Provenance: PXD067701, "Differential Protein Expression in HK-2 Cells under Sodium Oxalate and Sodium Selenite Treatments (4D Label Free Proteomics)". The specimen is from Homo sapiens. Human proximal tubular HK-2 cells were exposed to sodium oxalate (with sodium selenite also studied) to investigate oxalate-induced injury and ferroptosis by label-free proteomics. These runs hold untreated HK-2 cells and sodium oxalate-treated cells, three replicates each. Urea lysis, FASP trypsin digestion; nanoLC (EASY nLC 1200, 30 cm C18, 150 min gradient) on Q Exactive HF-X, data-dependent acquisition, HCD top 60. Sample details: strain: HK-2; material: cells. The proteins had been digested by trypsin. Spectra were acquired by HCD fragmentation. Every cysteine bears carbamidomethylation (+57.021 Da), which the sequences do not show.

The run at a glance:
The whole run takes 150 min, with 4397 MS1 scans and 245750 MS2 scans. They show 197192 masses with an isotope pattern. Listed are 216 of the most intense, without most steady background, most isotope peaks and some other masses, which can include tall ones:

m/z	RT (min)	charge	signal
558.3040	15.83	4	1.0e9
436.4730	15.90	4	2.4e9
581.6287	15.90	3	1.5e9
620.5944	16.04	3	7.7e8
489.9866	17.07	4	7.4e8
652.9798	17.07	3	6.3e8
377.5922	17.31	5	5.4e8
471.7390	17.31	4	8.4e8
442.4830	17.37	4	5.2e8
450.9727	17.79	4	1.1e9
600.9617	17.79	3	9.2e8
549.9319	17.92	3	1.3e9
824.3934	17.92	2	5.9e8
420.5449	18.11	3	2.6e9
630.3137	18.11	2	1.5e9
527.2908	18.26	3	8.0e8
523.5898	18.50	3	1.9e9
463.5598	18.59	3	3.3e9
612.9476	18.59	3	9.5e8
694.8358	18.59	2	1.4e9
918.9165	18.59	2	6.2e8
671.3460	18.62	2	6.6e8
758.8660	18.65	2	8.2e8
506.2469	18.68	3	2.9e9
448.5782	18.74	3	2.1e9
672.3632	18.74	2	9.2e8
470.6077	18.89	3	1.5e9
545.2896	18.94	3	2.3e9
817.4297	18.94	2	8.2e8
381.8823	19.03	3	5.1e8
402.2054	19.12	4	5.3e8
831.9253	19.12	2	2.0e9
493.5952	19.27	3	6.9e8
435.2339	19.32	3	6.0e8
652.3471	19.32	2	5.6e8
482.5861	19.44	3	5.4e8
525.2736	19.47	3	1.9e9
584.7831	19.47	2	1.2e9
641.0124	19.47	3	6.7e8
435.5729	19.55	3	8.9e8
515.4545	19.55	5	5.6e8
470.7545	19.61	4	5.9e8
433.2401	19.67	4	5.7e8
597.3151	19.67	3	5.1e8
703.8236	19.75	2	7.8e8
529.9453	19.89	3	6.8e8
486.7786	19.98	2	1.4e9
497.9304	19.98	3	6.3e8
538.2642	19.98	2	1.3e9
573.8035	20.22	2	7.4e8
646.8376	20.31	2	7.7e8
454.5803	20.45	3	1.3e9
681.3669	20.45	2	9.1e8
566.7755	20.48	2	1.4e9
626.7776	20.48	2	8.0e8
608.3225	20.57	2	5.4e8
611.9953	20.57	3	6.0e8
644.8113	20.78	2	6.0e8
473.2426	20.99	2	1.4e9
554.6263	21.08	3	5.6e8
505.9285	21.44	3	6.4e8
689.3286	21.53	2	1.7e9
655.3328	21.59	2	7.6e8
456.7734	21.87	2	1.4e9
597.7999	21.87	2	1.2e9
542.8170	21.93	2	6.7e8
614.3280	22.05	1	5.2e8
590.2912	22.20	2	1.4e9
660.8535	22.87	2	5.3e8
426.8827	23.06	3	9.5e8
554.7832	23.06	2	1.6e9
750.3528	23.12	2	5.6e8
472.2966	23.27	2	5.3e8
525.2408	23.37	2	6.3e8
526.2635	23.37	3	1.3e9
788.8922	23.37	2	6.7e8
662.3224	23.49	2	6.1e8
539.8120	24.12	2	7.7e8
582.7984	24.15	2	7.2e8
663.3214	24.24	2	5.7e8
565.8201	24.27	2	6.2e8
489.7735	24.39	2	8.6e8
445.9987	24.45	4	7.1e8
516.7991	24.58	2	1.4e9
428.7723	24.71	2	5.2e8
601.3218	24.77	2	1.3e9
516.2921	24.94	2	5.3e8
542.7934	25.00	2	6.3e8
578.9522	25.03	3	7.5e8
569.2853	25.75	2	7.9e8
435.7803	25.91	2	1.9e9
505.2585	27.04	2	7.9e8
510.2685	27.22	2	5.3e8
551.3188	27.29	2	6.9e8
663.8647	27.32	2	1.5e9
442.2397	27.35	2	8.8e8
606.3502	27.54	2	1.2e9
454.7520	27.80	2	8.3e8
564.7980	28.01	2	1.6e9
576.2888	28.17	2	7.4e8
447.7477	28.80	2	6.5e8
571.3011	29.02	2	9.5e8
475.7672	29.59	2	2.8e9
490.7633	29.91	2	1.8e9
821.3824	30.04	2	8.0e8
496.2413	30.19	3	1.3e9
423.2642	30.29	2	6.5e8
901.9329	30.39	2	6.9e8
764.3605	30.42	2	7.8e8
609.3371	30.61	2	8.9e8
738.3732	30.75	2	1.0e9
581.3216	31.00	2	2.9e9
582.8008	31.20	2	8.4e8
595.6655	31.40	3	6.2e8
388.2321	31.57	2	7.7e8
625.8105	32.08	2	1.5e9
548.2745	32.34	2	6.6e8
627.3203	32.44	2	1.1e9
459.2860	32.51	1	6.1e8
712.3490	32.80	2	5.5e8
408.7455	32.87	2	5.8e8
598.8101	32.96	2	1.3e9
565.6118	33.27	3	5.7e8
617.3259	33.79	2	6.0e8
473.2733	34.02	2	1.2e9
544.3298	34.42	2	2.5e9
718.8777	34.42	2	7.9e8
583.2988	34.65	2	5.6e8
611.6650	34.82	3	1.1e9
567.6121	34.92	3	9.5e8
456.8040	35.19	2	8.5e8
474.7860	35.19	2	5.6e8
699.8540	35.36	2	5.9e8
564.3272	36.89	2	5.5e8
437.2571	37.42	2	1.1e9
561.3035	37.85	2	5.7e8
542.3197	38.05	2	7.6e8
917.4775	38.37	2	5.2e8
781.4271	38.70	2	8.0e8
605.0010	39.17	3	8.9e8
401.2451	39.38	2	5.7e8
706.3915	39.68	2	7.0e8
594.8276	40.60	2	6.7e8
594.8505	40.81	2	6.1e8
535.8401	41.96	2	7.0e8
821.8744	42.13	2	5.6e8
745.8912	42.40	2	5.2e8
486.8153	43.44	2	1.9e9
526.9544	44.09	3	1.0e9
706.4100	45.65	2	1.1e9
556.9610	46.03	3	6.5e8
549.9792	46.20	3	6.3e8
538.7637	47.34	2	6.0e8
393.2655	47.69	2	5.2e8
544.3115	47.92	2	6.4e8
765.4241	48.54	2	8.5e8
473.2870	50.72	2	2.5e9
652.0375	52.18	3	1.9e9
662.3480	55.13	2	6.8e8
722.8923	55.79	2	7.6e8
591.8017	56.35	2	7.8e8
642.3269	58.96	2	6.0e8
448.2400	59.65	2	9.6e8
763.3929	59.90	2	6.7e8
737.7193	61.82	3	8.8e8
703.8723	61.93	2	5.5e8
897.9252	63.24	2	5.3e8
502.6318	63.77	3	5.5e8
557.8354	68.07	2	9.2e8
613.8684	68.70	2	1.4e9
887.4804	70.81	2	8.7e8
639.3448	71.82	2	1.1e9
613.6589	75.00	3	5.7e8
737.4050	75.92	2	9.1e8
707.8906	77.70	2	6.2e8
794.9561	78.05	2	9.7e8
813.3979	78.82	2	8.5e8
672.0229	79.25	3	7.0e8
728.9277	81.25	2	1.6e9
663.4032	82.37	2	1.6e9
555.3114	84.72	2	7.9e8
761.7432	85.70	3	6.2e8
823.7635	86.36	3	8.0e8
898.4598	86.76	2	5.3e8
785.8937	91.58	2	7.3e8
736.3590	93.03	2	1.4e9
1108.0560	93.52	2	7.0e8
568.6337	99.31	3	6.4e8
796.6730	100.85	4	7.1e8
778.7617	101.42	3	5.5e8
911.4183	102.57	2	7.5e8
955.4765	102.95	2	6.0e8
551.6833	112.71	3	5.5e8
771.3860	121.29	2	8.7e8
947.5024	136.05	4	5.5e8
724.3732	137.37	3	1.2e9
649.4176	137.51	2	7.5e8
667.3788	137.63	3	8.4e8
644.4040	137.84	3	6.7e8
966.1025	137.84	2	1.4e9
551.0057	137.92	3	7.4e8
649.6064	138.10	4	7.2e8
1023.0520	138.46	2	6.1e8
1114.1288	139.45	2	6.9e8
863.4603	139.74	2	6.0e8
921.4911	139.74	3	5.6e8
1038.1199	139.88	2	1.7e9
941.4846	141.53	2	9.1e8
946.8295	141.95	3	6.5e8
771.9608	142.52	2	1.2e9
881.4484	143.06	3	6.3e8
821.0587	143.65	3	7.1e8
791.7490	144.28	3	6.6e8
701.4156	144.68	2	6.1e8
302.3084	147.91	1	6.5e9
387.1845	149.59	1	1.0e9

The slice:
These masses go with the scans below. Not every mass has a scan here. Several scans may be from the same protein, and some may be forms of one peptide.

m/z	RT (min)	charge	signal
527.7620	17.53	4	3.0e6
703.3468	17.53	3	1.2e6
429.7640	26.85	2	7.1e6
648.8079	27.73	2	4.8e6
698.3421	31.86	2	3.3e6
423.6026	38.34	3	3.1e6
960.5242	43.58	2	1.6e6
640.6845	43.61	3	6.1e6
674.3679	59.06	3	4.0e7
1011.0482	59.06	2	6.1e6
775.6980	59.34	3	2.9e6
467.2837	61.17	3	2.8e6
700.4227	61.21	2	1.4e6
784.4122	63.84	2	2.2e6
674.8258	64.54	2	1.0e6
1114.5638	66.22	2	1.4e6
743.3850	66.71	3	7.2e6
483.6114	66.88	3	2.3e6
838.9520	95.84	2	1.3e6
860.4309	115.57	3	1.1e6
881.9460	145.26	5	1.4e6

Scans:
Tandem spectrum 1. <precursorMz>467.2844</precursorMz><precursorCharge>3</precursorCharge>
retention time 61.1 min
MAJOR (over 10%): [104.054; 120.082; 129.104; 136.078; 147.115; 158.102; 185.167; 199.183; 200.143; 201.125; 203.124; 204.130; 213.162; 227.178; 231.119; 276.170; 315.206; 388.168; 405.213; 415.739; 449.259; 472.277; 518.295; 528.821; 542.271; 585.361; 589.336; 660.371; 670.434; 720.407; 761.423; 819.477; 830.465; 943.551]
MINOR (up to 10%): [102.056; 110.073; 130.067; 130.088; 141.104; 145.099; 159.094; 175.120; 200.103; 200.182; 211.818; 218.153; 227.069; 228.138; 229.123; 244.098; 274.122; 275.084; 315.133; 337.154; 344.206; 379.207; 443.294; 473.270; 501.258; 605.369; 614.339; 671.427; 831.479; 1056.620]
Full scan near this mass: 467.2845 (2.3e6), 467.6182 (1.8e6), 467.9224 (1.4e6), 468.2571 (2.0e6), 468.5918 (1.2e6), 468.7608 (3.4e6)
What each peak is: 147.115: y1 | 218.153: y2 | 315.206: y3 | 670.434: y6 | 830.465: y7 | 415.739: y7++ | 943.551: y8 | 472.277: y8++ | 1056.620: y9 | 528.821: y9++ | 585.361: y10++ | 231.119: b2 | 344.206: b3 | 129.104: y1-H2O | 130.088: y1-NH3 | 200.143: y2-H2O | 201.125: y2-NH3 | 203.124: a2 | 388.168: int LCN | 501.258: int LLCN | 104.054: imm(M)
Candidate: MVILLCNLKPAK (confidence 99%)
Source protein: Aminoacyl tRNA synthase complex-interacting multifunctional protein 1 (AIMP1, Q12904)
Probable co-eluting peptide: NIDQAVTAALETR (3+), giving 175.120: y1 | 228.138: b2 | 276.170: y2 | 405.213: y3 | 518.295: y4 | 589.336: y5 | 660.371: y6 | 761.423: y7

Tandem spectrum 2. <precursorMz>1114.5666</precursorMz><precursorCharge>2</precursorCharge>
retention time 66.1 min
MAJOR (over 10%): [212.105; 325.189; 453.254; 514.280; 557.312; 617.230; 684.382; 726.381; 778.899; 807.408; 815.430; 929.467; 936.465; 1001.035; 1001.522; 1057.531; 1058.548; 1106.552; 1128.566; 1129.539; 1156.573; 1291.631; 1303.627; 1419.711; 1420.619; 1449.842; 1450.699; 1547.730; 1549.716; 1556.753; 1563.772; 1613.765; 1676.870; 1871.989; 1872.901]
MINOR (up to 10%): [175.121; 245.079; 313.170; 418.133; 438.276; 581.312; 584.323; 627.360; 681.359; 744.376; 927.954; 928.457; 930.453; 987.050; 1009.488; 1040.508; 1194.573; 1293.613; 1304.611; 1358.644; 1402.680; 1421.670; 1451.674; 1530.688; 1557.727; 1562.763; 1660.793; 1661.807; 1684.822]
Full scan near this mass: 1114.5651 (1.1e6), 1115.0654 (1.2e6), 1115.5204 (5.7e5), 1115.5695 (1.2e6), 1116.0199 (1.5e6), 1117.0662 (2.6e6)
What each peak is: 175.121: y1 | 514.280: y4 | 627.360: y5 | 684.382: y6 | 815.430: y7 | 929.467: y8 | 1057.531: y9 | 1128.566: y10 | 1291.631: y11 | 1547.730: y13 | 936.465: y16++ | 681.359: b7 | 1040.508: y9-NH3 | 1402.680: y12-NH3 | 927.954: y16-NH3++ | 325.189: int PNI | 744.376: int PNIQQY | 928.457: y16-NH3++ M+1
Candidate: AVGEPNIQQYAQNMGLPQNR (confidence 99%)
Source protein: UDP-N-acetylglucosamine--peptide N-acetylglucosaminyltransferase 110 kDa subunit (OGT, O15294)

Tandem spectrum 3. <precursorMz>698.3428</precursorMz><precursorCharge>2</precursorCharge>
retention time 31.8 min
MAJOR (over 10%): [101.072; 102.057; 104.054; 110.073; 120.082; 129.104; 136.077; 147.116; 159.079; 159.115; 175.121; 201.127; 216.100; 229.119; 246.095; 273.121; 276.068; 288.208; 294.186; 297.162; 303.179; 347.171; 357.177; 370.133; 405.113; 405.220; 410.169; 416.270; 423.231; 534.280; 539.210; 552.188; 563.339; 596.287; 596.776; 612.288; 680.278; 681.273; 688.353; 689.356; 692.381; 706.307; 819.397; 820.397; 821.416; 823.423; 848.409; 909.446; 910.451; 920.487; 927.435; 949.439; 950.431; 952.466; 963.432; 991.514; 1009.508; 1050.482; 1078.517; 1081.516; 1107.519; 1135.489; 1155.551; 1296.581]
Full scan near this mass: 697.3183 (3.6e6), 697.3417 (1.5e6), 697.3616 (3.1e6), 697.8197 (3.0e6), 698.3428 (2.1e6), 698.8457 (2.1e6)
What each peak is: 175.121: y1 | 303.179: y2 | 416.270: y3 | 563.339: y4 | 692.381: y5 | 823.423: y6 | 952.466: y7 | 1081.516: y8 | 1296.581: y10 | 596.287: y9-H2O++ | 596.776: y9-NH3++ | 297.162: b3-H2O | 159.115: a2 | 101.072: imm(Q) | 102.057: imm(E) | 104.054: imm(M) | 120.082: imm(F)
Candidate: VSQEEMEFIQR (confidence 99%)
Source protein: Alpha-ketoglutarate dehydrogenase component 4 (KGD4, P82909)

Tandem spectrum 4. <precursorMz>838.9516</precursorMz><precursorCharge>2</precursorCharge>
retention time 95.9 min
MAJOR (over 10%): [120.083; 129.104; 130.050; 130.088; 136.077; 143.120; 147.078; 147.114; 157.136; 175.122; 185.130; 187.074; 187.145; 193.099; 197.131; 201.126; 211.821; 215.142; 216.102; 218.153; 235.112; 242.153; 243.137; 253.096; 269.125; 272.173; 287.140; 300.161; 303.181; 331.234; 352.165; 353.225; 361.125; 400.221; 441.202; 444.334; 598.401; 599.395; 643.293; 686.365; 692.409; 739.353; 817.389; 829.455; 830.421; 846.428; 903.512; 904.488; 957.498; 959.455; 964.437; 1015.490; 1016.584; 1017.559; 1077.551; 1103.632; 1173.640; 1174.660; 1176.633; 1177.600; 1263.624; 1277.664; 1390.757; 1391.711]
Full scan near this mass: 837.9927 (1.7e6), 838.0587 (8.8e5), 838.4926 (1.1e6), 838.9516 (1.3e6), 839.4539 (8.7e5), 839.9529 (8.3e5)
What each peak is: 147.114: y1 | 218.153: y2 | 331.234: y3 | 903.512: y8 | 1016.584: y9 | 1176.633: y10 | 1277.664: y11 | 1390.757: y12 | 287.140: b3 | 400.221: b4 | 129.104: y1-H2O | 130.088: y1-NH3 | 201.126: y2-NH3 | 829.455: y7-NH3 | 269.125: b3-H2O | 643.293: b6-H2O | 830.421: prec-NH3++
Candidate: ASQLTCLGCLELIAK (confidence 99%)
Source protein: UDP-N-acetylglucosamine--peptide N-acetylglucosaminyltransferase 110 kDa subunit (OGT, O15294)

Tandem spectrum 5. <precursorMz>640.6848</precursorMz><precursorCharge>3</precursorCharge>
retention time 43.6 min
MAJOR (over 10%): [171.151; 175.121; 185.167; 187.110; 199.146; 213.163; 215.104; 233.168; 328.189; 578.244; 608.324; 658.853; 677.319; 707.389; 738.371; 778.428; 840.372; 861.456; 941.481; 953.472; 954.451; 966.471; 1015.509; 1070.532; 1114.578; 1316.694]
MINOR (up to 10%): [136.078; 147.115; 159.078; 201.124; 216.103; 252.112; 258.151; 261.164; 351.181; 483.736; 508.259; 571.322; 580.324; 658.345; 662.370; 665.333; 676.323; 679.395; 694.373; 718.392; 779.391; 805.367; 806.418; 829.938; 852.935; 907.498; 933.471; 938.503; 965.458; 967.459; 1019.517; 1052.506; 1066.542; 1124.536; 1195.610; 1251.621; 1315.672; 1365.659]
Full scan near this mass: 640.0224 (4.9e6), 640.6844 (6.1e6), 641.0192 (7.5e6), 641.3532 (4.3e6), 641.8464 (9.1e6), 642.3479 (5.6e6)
What each peak is: 175.121: y1 | 676.323: y5 | 805.367: y6 | 1015.509: y8 | 508.259: y8++ | 1114.578: y9 | 1251.621: y10 | 861.456: y15++ | 199.146: b2 | 852.935: y15-NH3++ | 171.151: a2 | 351.181: int VNH
Candidate: VVSGLVNHVPLEQMQNR (confidence 99%)
Source protein: Aminoacyl tRNA synthase complex-interacting multifunctional protein 1 (AIMP1, Q12904)

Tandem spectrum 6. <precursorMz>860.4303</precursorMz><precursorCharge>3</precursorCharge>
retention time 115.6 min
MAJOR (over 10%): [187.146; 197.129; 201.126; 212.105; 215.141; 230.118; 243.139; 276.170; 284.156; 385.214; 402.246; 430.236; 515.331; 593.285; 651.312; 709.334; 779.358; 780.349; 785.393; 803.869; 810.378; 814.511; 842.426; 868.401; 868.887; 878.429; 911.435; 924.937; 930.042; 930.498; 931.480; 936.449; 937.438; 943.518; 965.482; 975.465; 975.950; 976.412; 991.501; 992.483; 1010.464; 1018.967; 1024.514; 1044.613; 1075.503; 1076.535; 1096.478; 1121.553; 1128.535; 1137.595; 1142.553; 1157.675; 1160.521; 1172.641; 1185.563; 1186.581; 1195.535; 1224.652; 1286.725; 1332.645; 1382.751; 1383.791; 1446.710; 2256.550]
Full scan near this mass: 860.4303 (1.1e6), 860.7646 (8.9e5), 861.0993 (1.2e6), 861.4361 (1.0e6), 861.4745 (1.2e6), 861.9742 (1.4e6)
What each peak is: 779.358: y6 | 878.429: y7 | 991.501: y8 | 1185.563: y10 | 593.285: y10++ | 1332.645: y11 | 1446.710: y12 | 803.869: y13++ | 868.401: y14++ | 924.937: y15++ | 975.465: y16++ | 1018.967: y17++ | 1075.503: y18++ | 201.126: b2 | 430.236: b4 | 1010.464: y17-NH3++ | 284.156: b3-H2O | 842.426: b15-H2O++ | 1128.535: b20-H2O++
Candidate: LSTQISTLECNFGHIVWTEGMR (confidence 99%)
Source protein: Midasin (MDN1, Q9NU22)

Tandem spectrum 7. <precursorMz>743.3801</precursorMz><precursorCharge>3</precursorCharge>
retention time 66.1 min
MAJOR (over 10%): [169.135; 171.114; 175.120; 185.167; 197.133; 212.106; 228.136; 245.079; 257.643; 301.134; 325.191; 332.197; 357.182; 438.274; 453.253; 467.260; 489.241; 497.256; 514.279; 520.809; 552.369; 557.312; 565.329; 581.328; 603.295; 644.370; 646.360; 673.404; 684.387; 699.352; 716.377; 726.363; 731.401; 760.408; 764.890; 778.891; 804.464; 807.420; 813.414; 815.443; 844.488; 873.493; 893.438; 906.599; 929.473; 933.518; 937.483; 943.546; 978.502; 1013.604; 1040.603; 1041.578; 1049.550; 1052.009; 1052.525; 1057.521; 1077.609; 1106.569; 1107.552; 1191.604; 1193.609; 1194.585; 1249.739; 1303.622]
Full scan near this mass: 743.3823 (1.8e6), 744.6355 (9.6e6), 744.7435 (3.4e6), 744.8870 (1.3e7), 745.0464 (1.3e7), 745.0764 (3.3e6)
The same neutral mass as scan 2, in a different charge state and at about the same time. Recurring here: scan 2's y1, y4, y6, y8 and y9.
What each peak is: 175.120: y1 | 514.279: y4 | 257.643: y4++ | 684.387: y6 | 929.473: y8 | 1057.521: y9 | 171.114: b2 | 228.136: b3 | 357.182: b4 | 937.483: b9 | 497.256: y4-NH3 | 325.191: int PNI | 453.253: int PNIQ
Candidate: AVGEPNIQQYAQNMGLPQNR (confidence 90%)
Source protein: UDP-N-acetylglucosamine--peptide N-acetylglucosaminyltransferase 110 kDa subunit (OGT, O15294)

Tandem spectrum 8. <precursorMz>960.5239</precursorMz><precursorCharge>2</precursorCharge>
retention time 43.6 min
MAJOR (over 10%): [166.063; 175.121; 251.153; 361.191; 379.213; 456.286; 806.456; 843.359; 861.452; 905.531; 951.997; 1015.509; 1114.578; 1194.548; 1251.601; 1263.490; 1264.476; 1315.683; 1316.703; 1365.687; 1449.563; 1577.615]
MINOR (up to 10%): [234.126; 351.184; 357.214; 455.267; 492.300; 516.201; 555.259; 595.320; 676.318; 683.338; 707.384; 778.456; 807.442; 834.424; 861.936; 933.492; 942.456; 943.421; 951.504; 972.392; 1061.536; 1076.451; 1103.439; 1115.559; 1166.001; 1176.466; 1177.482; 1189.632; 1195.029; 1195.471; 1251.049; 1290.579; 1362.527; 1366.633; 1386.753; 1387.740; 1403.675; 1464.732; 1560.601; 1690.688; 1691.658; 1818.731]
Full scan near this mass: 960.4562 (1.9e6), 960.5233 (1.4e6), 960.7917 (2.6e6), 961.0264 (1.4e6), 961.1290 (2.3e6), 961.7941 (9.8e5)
The same neutral mass as scan 5, in a different charge state and at about the same time. Recurring here: that scan's y1, y5, y8, y9 and y15++.
What each peak is: 175.121: y1 | 676.318: y5 | 1015.509: y8 | 1114.578: y9 | 1365.687: y11 | 683.338: y11++ | 1464.732: y12 | 861.452: y15++ | 456.286: b5 | 806.456: b8 | 905.531: b9 | 807.442: b15-H2O++ | 951.504: prec-H2O++ | 951.997: prec-NH3++ | 357.214: int VSGL
Candidate: VVSGLVNHVPLEQMQNR (confidence 99%)
Source protein: Aminoacyl tRNA synthase complex-interacting multifunctional protein 1 (AIMP1, Q12904)

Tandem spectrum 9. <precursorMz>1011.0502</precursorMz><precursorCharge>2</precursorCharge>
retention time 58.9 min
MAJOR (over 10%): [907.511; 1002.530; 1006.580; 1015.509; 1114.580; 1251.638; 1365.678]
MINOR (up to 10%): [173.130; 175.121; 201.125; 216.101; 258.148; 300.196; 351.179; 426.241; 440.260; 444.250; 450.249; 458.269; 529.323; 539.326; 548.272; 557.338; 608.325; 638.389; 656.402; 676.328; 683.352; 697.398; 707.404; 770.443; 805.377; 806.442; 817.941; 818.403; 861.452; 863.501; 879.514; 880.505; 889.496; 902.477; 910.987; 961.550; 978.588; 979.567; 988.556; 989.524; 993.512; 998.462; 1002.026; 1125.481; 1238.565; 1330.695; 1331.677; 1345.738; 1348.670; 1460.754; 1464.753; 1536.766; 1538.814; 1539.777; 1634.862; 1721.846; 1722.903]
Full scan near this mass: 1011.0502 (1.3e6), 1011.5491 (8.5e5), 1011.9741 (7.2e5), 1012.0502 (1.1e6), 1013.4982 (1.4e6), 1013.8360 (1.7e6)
Against scan 8, this peptide measures about 101.05 Da heavier. Recurring here: scan 8's y1, y5, y8, y9, y11, y11++, y12 and y15++. Shifted by that mass: that scan's b5 to 557.338 (b6 here), b8 to 907.511 (b9 here), b9 to 1006.580 (b10 here).
What each peak is: 175.121: y1 | 548.272: y4 | 676.328: y5 | 805.377: y6 | 1015.509: y8 | 1114.580: y9 | 1251.638: y10 | 1365.678: y11 | 683.352: y11++ | 1464.753: y12 | 1634.862: y14 | 817.941: y14++ | 861.452: y15++ | 910.987: y16++ | 201.125: b2 | 300.196: b3 | 444.250: b5 | 557.338: b6 | 656.402: b7 | 770.443: b8 | 907.511: b9 | 1006.580: b10 | 1348.670: y11-NH3 | 902.477: y16-NH3++ | 426.241: b5-H2O | 539.326: b6-H2O | 638.389: b7-H2O | 889.496: b9-H2O | 988.556: b10-H2O | 173.130: a2 | 879.514: a9 | 978.588: a10 | 1002.026: prec-H2O++ | 1002.530: prec-NH3++ | 258.148: int SGL | 351.179: int VNH | 450.249: int VNHV
Candidate: TVVSGLVNHVPLEQMQNR (confidence 99%)
Source protein: Aminoacyl tRNA synthase complex-interacting multifunctional protein 1 (AIMP1, Q12904)

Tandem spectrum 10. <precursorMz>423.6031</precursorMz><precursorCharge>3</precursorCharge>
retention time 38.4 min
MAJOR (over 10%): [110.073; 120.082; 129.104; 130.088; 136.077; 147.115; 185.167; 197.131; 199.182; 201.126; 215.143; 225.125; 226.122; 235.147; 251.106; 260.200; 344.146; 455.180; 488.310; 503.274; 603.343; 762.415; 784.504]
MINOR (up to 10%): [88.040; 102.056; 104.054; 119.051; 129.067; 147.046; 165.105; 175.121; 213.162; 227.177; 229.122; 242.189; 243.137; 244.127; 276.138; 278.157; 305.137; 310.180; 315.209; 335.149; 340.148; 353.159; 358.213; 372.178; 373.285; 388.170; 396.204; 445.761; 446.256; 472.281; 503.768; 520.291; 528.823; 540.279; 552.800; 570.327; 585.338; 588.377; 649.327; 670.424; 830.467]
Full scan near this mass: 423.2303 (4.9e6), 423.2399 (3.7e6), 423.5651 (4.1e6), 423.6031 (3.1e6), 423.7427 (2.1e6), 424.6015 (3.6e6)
Relative to scan 1, the neutral mass is about 131.04 Da lighter. Recurring here: that scan's y1, y3, y6, y7, y8++ and y9++. Moved by the same mass: that scan's b3 to 213.162 (b2 here).
What each peak is: 147.115: y1 | 315.209: y3 | 670.424: y6 | 830.467: y7 | 472.281: y8++ | 528.823: y9++ | 213.162: b2 | 129.104: y1-H2O | 130.088: y1-NH3 | 201.126: y2-NH3 | 185.167: a2
Candidate: VILLCNLKPAK (confidence 99%)
Source protein: Aminoacyl tRNA synthase complex-interacting multifunctional protein 1 (AIMP1, Q12904)

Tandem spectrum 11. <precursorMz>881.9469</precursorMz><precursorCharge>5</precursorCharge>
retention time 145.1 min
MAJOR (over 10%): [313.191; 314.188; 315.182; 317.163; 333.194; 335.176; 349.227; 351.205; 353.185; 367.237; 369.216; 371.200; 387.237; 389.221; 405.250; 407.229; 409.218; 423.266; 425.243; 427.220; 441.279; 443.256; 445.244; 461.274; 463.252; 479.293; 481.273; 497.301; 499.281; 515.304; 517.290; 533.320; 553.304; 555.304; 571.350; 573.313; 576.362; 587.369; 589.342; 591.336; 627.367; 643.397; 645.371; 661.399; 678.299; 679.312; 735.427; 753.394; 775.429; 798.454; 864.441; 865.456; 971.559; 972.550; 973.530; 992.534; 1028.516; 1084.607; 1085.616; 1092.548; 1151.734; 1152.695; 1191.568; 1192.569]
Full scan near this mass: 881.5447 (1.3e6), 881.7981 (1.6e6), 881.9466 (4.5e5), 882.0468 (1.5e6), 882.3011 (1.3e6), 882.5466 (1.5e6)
What each peak is: none made
Candidate: none found

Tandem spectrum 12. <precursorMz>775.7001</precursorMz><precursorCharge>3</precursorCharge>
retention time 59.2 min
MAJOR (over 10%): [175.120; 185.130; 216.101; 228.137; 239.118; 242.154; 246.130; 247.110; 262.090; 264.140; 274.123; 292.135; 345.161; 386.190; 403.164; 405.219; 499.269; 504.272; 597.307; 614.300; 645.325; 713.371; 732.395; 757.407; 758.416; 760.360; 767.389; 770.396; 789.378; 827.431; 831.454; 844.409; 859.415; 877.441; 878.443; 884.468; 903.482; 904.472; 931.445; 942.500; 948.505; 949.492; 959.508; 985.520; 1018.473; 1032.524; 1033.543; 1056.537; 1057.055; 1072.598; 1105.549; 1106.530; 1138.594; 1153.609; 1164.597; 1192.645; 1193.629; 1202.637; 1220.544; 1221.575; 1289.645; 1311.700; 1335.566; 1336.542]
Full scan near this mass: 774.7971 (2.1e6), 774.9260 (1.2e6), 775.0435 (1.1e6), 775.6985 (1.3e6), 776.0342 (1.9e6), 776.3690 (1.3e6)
What each peak is: 499.269: y4 | 614.300: y5 | 713.371: y6 | 844.409: y7 | 931.445: y8 | 1018.473: y9 | 1220.544: y11 | 1335.566: y12 | 760.360: y14++ | 292.135: b2 | 877.441: b7 | 1105.549: b9 | 274.123: b2-H2O | 403.164: b3-NH3 | 789.378: b6-NH3 | 859.415: b7-H2O | 264.140: a2 | 405.219: int YQI | 878.443: b7 M+1
Candidate: QYQICLAIDDSSSMVDNHTK (confidence 99%)
Source protein: Midasin (MDN1, Q9NU22)

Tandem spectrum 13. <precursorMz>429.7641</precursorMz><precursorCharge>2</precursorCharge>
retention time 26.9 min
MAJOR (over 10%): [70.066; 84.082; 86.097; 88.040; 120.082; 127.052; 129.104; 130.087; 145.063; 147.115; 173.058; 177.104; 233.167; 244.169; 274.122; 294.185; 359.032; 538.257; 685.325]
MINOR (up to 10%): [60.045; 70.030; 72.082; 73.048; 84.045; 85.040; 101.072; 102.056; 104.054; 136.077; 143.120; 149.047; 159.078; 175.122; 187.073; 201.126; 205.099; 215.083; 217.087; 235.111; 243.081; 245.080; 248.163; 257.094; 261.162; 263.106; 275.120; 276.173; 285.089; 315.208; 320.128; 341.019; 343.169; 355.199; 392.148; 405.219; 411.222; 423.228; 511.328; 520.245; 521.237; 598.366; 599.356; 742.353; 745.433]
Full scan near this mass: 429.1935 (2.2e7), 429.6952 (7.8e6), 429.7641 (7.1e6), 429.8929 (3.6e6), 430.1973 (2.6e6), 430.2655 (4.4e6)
What each peak is: 147.115: y1 | 244.169: y2 | 315.208: y3 | 511.328: y5 | 598.366: y6 | 745.433: y7 | 261.162: b2 | 129.104: y1-H2O | 130.087: y1-NH3 | 233.167: a2 | 235.111: int FS | 355.199: int SPVA | 60.045: imm(S) | 70.066: imm(P) | 72.082: imm(V) | 84.082: imm(K-NH3) | 86.097: imm(L/I) | 120.082: imm(F)
Candidate: IFSPVAPK (confidence 80%)
Source protein: UDP-N-acetylglucosamine--peptide N-acetylglucosaminyltransferase 110 kDa subunit (OGT, O15294), if the peptide is right

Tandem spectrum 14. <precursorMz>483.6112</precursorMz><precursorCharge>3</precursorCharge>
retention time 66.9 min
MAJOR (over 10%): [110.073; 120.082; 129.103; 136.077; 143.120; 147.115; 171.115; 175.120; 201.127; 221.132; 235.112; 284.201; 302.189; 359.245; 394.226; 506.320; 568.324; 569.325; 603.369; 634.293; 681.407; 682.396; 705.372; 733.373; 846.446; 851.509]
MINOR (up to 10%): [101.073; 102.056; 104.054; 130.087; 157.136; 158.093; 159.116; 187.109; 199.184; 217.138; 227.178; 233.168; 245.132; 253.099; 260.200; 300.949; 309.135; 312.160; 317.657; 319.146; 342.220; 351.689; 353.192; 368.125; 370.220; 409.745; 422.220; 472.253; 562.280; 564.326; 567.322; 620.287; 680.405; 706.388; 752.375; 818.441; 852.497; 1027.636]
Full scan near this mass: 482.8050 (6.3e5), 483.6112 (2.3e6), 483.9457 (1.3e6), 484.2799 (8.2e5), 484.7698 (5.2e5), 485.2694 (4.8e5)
What each peak is: 175.120: y1 | 359.245: y3 | 506.320: y4 | 603.369: y5 | 302.189: y5++ | 171.115: b2 | 422.220: b4 | 634.293: b6 | 317.657: b6++ | 733.373: b7 | 846.446: b8 | 472.253: b9++ | 158.093: y1-NH3 | 342.220: y3-NH3 | 309.135: b6-NH3++ | 143.120: a2 | 394.226: a4 | 705.372: a7 | 217.138: int PF-CO | 245.132: int PF | 312.160: int PDV | 110.073: imm(H) | 120.082: imm(F)
Candidate: IGNHPDVLPFALR (confidence 99%)
Source protein: Midasin (MDN1, Q9NU22)

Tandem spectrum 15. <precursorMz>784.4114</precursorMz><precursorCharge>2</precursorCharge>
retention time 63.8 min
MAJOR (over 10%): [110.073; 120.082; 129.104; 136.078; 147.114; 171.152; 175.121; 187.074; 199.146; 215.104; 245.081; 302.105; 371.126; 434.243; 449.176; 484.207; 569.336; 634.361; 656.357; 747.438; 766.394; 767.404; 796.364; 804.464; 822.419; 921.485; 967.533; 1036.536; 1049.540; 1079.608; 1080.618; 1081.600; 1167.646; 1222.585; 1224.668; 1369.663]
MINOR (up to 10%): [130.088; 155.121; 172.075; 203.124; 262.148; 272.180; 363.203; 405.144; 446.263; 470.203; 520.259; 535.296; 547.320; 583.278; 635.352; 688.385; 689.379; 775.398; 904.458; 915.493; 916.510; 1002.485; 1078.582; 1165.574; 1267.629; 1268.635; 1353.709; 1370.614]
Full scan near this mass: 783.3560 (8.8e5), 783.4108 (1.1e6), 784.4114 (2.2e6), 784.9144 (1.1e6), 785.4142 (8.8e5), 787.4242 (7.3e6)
What each peak is: 175.121: y1 | 262.148: y2 | 363.203: y3 | 434.243: y4 | 547.320: y5 | 634.361: y6 | 747.438: y7 | 804.464: y8 | 967.533: y9 | 1080.618: y10 | 1167.646: y11 | 1224.668: y12 | 1353.709: y13 | 215.104: b2 | 583.278: b6-H2O | 775.398: prec-H2O++ | 187.074: int EG | 136.078: imm(Y)
Candidate: VDEGSLYGLSIATSR (confidence 99%)
Source protein: U3 small nucleolar RNA-associated protein 18 homolog (UTP18, Q9Y5J1)

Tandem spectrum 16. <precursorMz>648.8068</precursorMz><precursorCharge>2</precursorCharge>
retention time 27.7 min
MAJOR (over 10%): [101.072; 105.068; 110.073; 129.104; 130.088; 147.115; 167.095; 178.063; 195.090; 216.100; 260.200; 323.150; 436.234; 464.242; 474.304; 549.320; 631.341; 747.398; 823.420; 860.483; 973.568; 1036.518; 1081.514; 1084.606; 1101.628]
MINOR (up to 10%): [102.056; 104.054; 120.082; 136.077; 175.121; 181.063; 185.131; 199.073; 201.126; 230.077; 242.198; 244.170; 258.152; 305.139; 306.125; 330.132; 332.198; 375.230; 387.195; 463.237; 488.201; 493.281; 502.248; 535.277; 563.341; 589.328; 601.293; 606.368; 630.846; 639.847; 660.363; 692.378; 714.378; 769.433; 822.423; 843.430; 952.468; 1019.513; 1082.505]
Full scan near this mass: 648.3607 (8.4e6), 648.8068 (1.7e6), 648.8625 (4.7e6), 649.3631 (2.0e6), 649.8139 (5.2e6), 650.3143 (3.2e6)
Relative to scan 3, this peptide measures about 99.07 Da lighter. The peaks in common include scan 3's y1, y4, y5, y6, y7 and y8.
What each peak is: 175.121: y1 | 563.341: y4 | 692.378: y5 | 823.420: y6 | 952.468: y7 | 1081.514: y8 | 216.100: b2 | 199.073: b2-NH3 | 101.072: imm(Q) | 102.056: imm(E) | 104.054: imm(M) | 120.082: imm(F)
Candidate: SQEEMEFIQR (confidence 90%)
Source protein: Alpha-ketoglutarate dehydrogenase component 4 (KGD4, P82909)

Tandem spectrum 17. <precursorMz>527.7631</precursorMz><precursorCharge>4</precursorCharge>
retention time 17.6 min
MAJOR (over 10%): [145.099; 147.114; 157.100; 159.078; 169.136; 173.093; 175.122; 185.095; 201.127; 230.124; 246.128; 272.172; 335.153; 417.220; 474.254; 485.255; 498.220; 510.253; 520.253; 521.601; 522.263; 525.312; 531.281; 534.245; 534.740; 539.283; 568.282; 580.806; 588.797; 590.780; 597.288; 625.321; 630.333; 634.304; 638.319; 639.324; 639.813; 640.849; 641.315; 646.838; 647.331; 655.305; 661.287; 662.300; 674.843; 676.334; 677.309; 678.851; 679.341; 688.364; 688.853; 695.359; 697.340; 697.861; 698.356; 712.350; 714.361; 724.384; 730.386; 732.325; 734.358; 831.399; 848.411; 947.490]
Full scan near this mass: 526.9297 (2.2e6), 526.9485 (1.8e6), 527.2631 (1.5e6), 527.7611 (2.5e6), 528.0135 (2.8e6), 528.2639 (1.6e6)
What each peak is: 175.122: y1 | 335.153: y2 | 498.220: y3 | 661.287: y4 | 732.325: y5 | 173.093: b2 | 639.324: b11++ | 688.853: b12++ | 724.384: b13++ | 641.315: y10-NH3++ | 831.399: y13-NH3++ | 145.099: a2
Candidate: TAQEHDKRDPVVAYYCR (confidence 90%)
Source protein: Vacuolar protein sorting-associated protein VTA1 homolog (VTA1, Q9NP79)

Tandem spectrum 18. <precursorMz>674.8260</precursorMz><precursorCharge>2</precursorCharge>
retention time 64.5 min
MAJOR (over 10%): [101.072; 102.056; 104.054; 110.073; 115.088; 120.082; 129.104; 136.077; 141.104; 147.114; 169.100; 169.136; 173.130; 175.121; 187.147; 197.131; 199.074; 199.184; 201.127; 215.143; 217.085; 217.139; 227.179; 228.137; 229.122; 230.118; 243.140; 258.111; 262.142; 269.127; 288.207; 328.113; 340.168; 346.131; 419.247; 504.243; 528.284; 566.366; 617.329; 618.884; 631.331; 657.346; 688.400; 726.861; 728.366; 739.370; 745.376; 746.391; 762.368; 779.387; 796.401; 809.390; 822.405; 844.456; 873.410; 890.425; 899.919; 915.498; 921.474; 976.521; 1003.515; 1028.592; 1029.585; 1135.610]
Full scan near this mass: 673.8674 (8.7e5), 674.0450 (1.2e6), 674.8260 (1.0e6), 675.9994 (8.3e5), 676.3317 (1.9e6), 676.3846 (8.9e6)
What each peak is: 175.121: y1 | 419.247: y3 | 631.331: y5 | 762.368: y6 | 890.425: y7 | 1003.515: y8 | 217.085: b2 | 346.131: b3 | 873.410: y7-NH3 | 199.074: b2-H2O | 328.113: b3-H2O | 102.056: a1 | 101.072: imm(Q) | 104.054: imm(M)
Candidate: ESELQMPDIMR (confidence 99%)
Source protein: N-alpha-acetyltransferase 30 (NAA30, Q147X3)

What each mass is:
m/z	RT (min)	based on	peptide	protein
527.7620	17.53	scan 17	TAQEHDKRDPVVAYYCR	VTA1
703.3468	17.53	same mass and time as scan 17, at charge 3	TAQEHDKRDPVVAYYCR	VTA1
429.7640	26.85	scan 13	IFSPVAPK (uncertain)	OGT, if the peptide is right
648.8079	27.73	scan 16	SQEEMEFIQR	KGD4
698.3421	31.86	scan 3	VSQEEMEFIQR	KGD4
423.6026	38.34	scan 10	VILLCNLKPAK	AIMP1
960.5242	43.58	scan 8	VVSGLVNHVPLEQMQNR	AIMP1
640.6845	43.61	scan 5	VVSGLVNHVPLEQMQNR	AIMP1
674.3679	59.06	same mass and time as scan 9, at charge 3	TVVSGLVNHVPLEQMQNR	AIMP1
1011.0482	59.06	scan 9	TVVSGLVNHVPLEQMQNR	AIMP1
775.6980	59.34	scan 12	QYQICLAIDDSSSMVDNHTK	MDN1
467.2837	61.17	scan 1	MVILLCNLKPAK	AIMP1
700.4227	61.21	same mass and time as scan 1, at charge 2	MVILLCNLKPAK	AIMP1
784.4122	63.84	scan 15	VDEGSLYGLSIATSR	UTP18
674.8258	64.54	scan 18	ESELQMPDIMR	NAA30
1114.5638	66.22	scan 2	AVGEPNIQQYAQNMGLPQNR	OGT
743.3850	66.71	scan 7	AVGEPNIQQYAQNMGLPQNR	OGT
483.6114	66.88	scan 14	IGNHPDVLPFALR	MDN1
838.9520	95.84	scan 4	ASQLTCLGCLELIAK	OGT
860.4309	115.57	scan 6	LSTQISTLECNFGHIVWTEGMR	MDN1
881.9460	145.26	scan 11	no label	-

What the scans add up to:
- Scans 1, 5, 8, 9 and 10: 4 peptides of Aminoacyl tRNA synthase complex-interacting multifunctional protein 1 (AIMP1, Q12904). These scans cover residues 188-217 of its 312 residues.
- Scans 2, 4 and 7: 2 peptides of UDP-N-acetylglucosamine--peptide N-acetylglucosaminyltransferase 110 kDa subunit (OGT, O15294). These scans cover residues 880-899 and 957-971 of its 1046 residues. Scan 13 may belong here too.
- Scans 3 and 16: 2 peptides of Alpha-ketoglutarate dehydrogenase component 4 (KGD4, P82909). These scans cover residues 89-99 of its 103 residues.
- Scans 6, 12 and 14: 3 peptides of Midasin (MDN1, Q9NU22). These scans cover residues 102-114, 1349-1370 and 5382-5401 of its 5596 residues.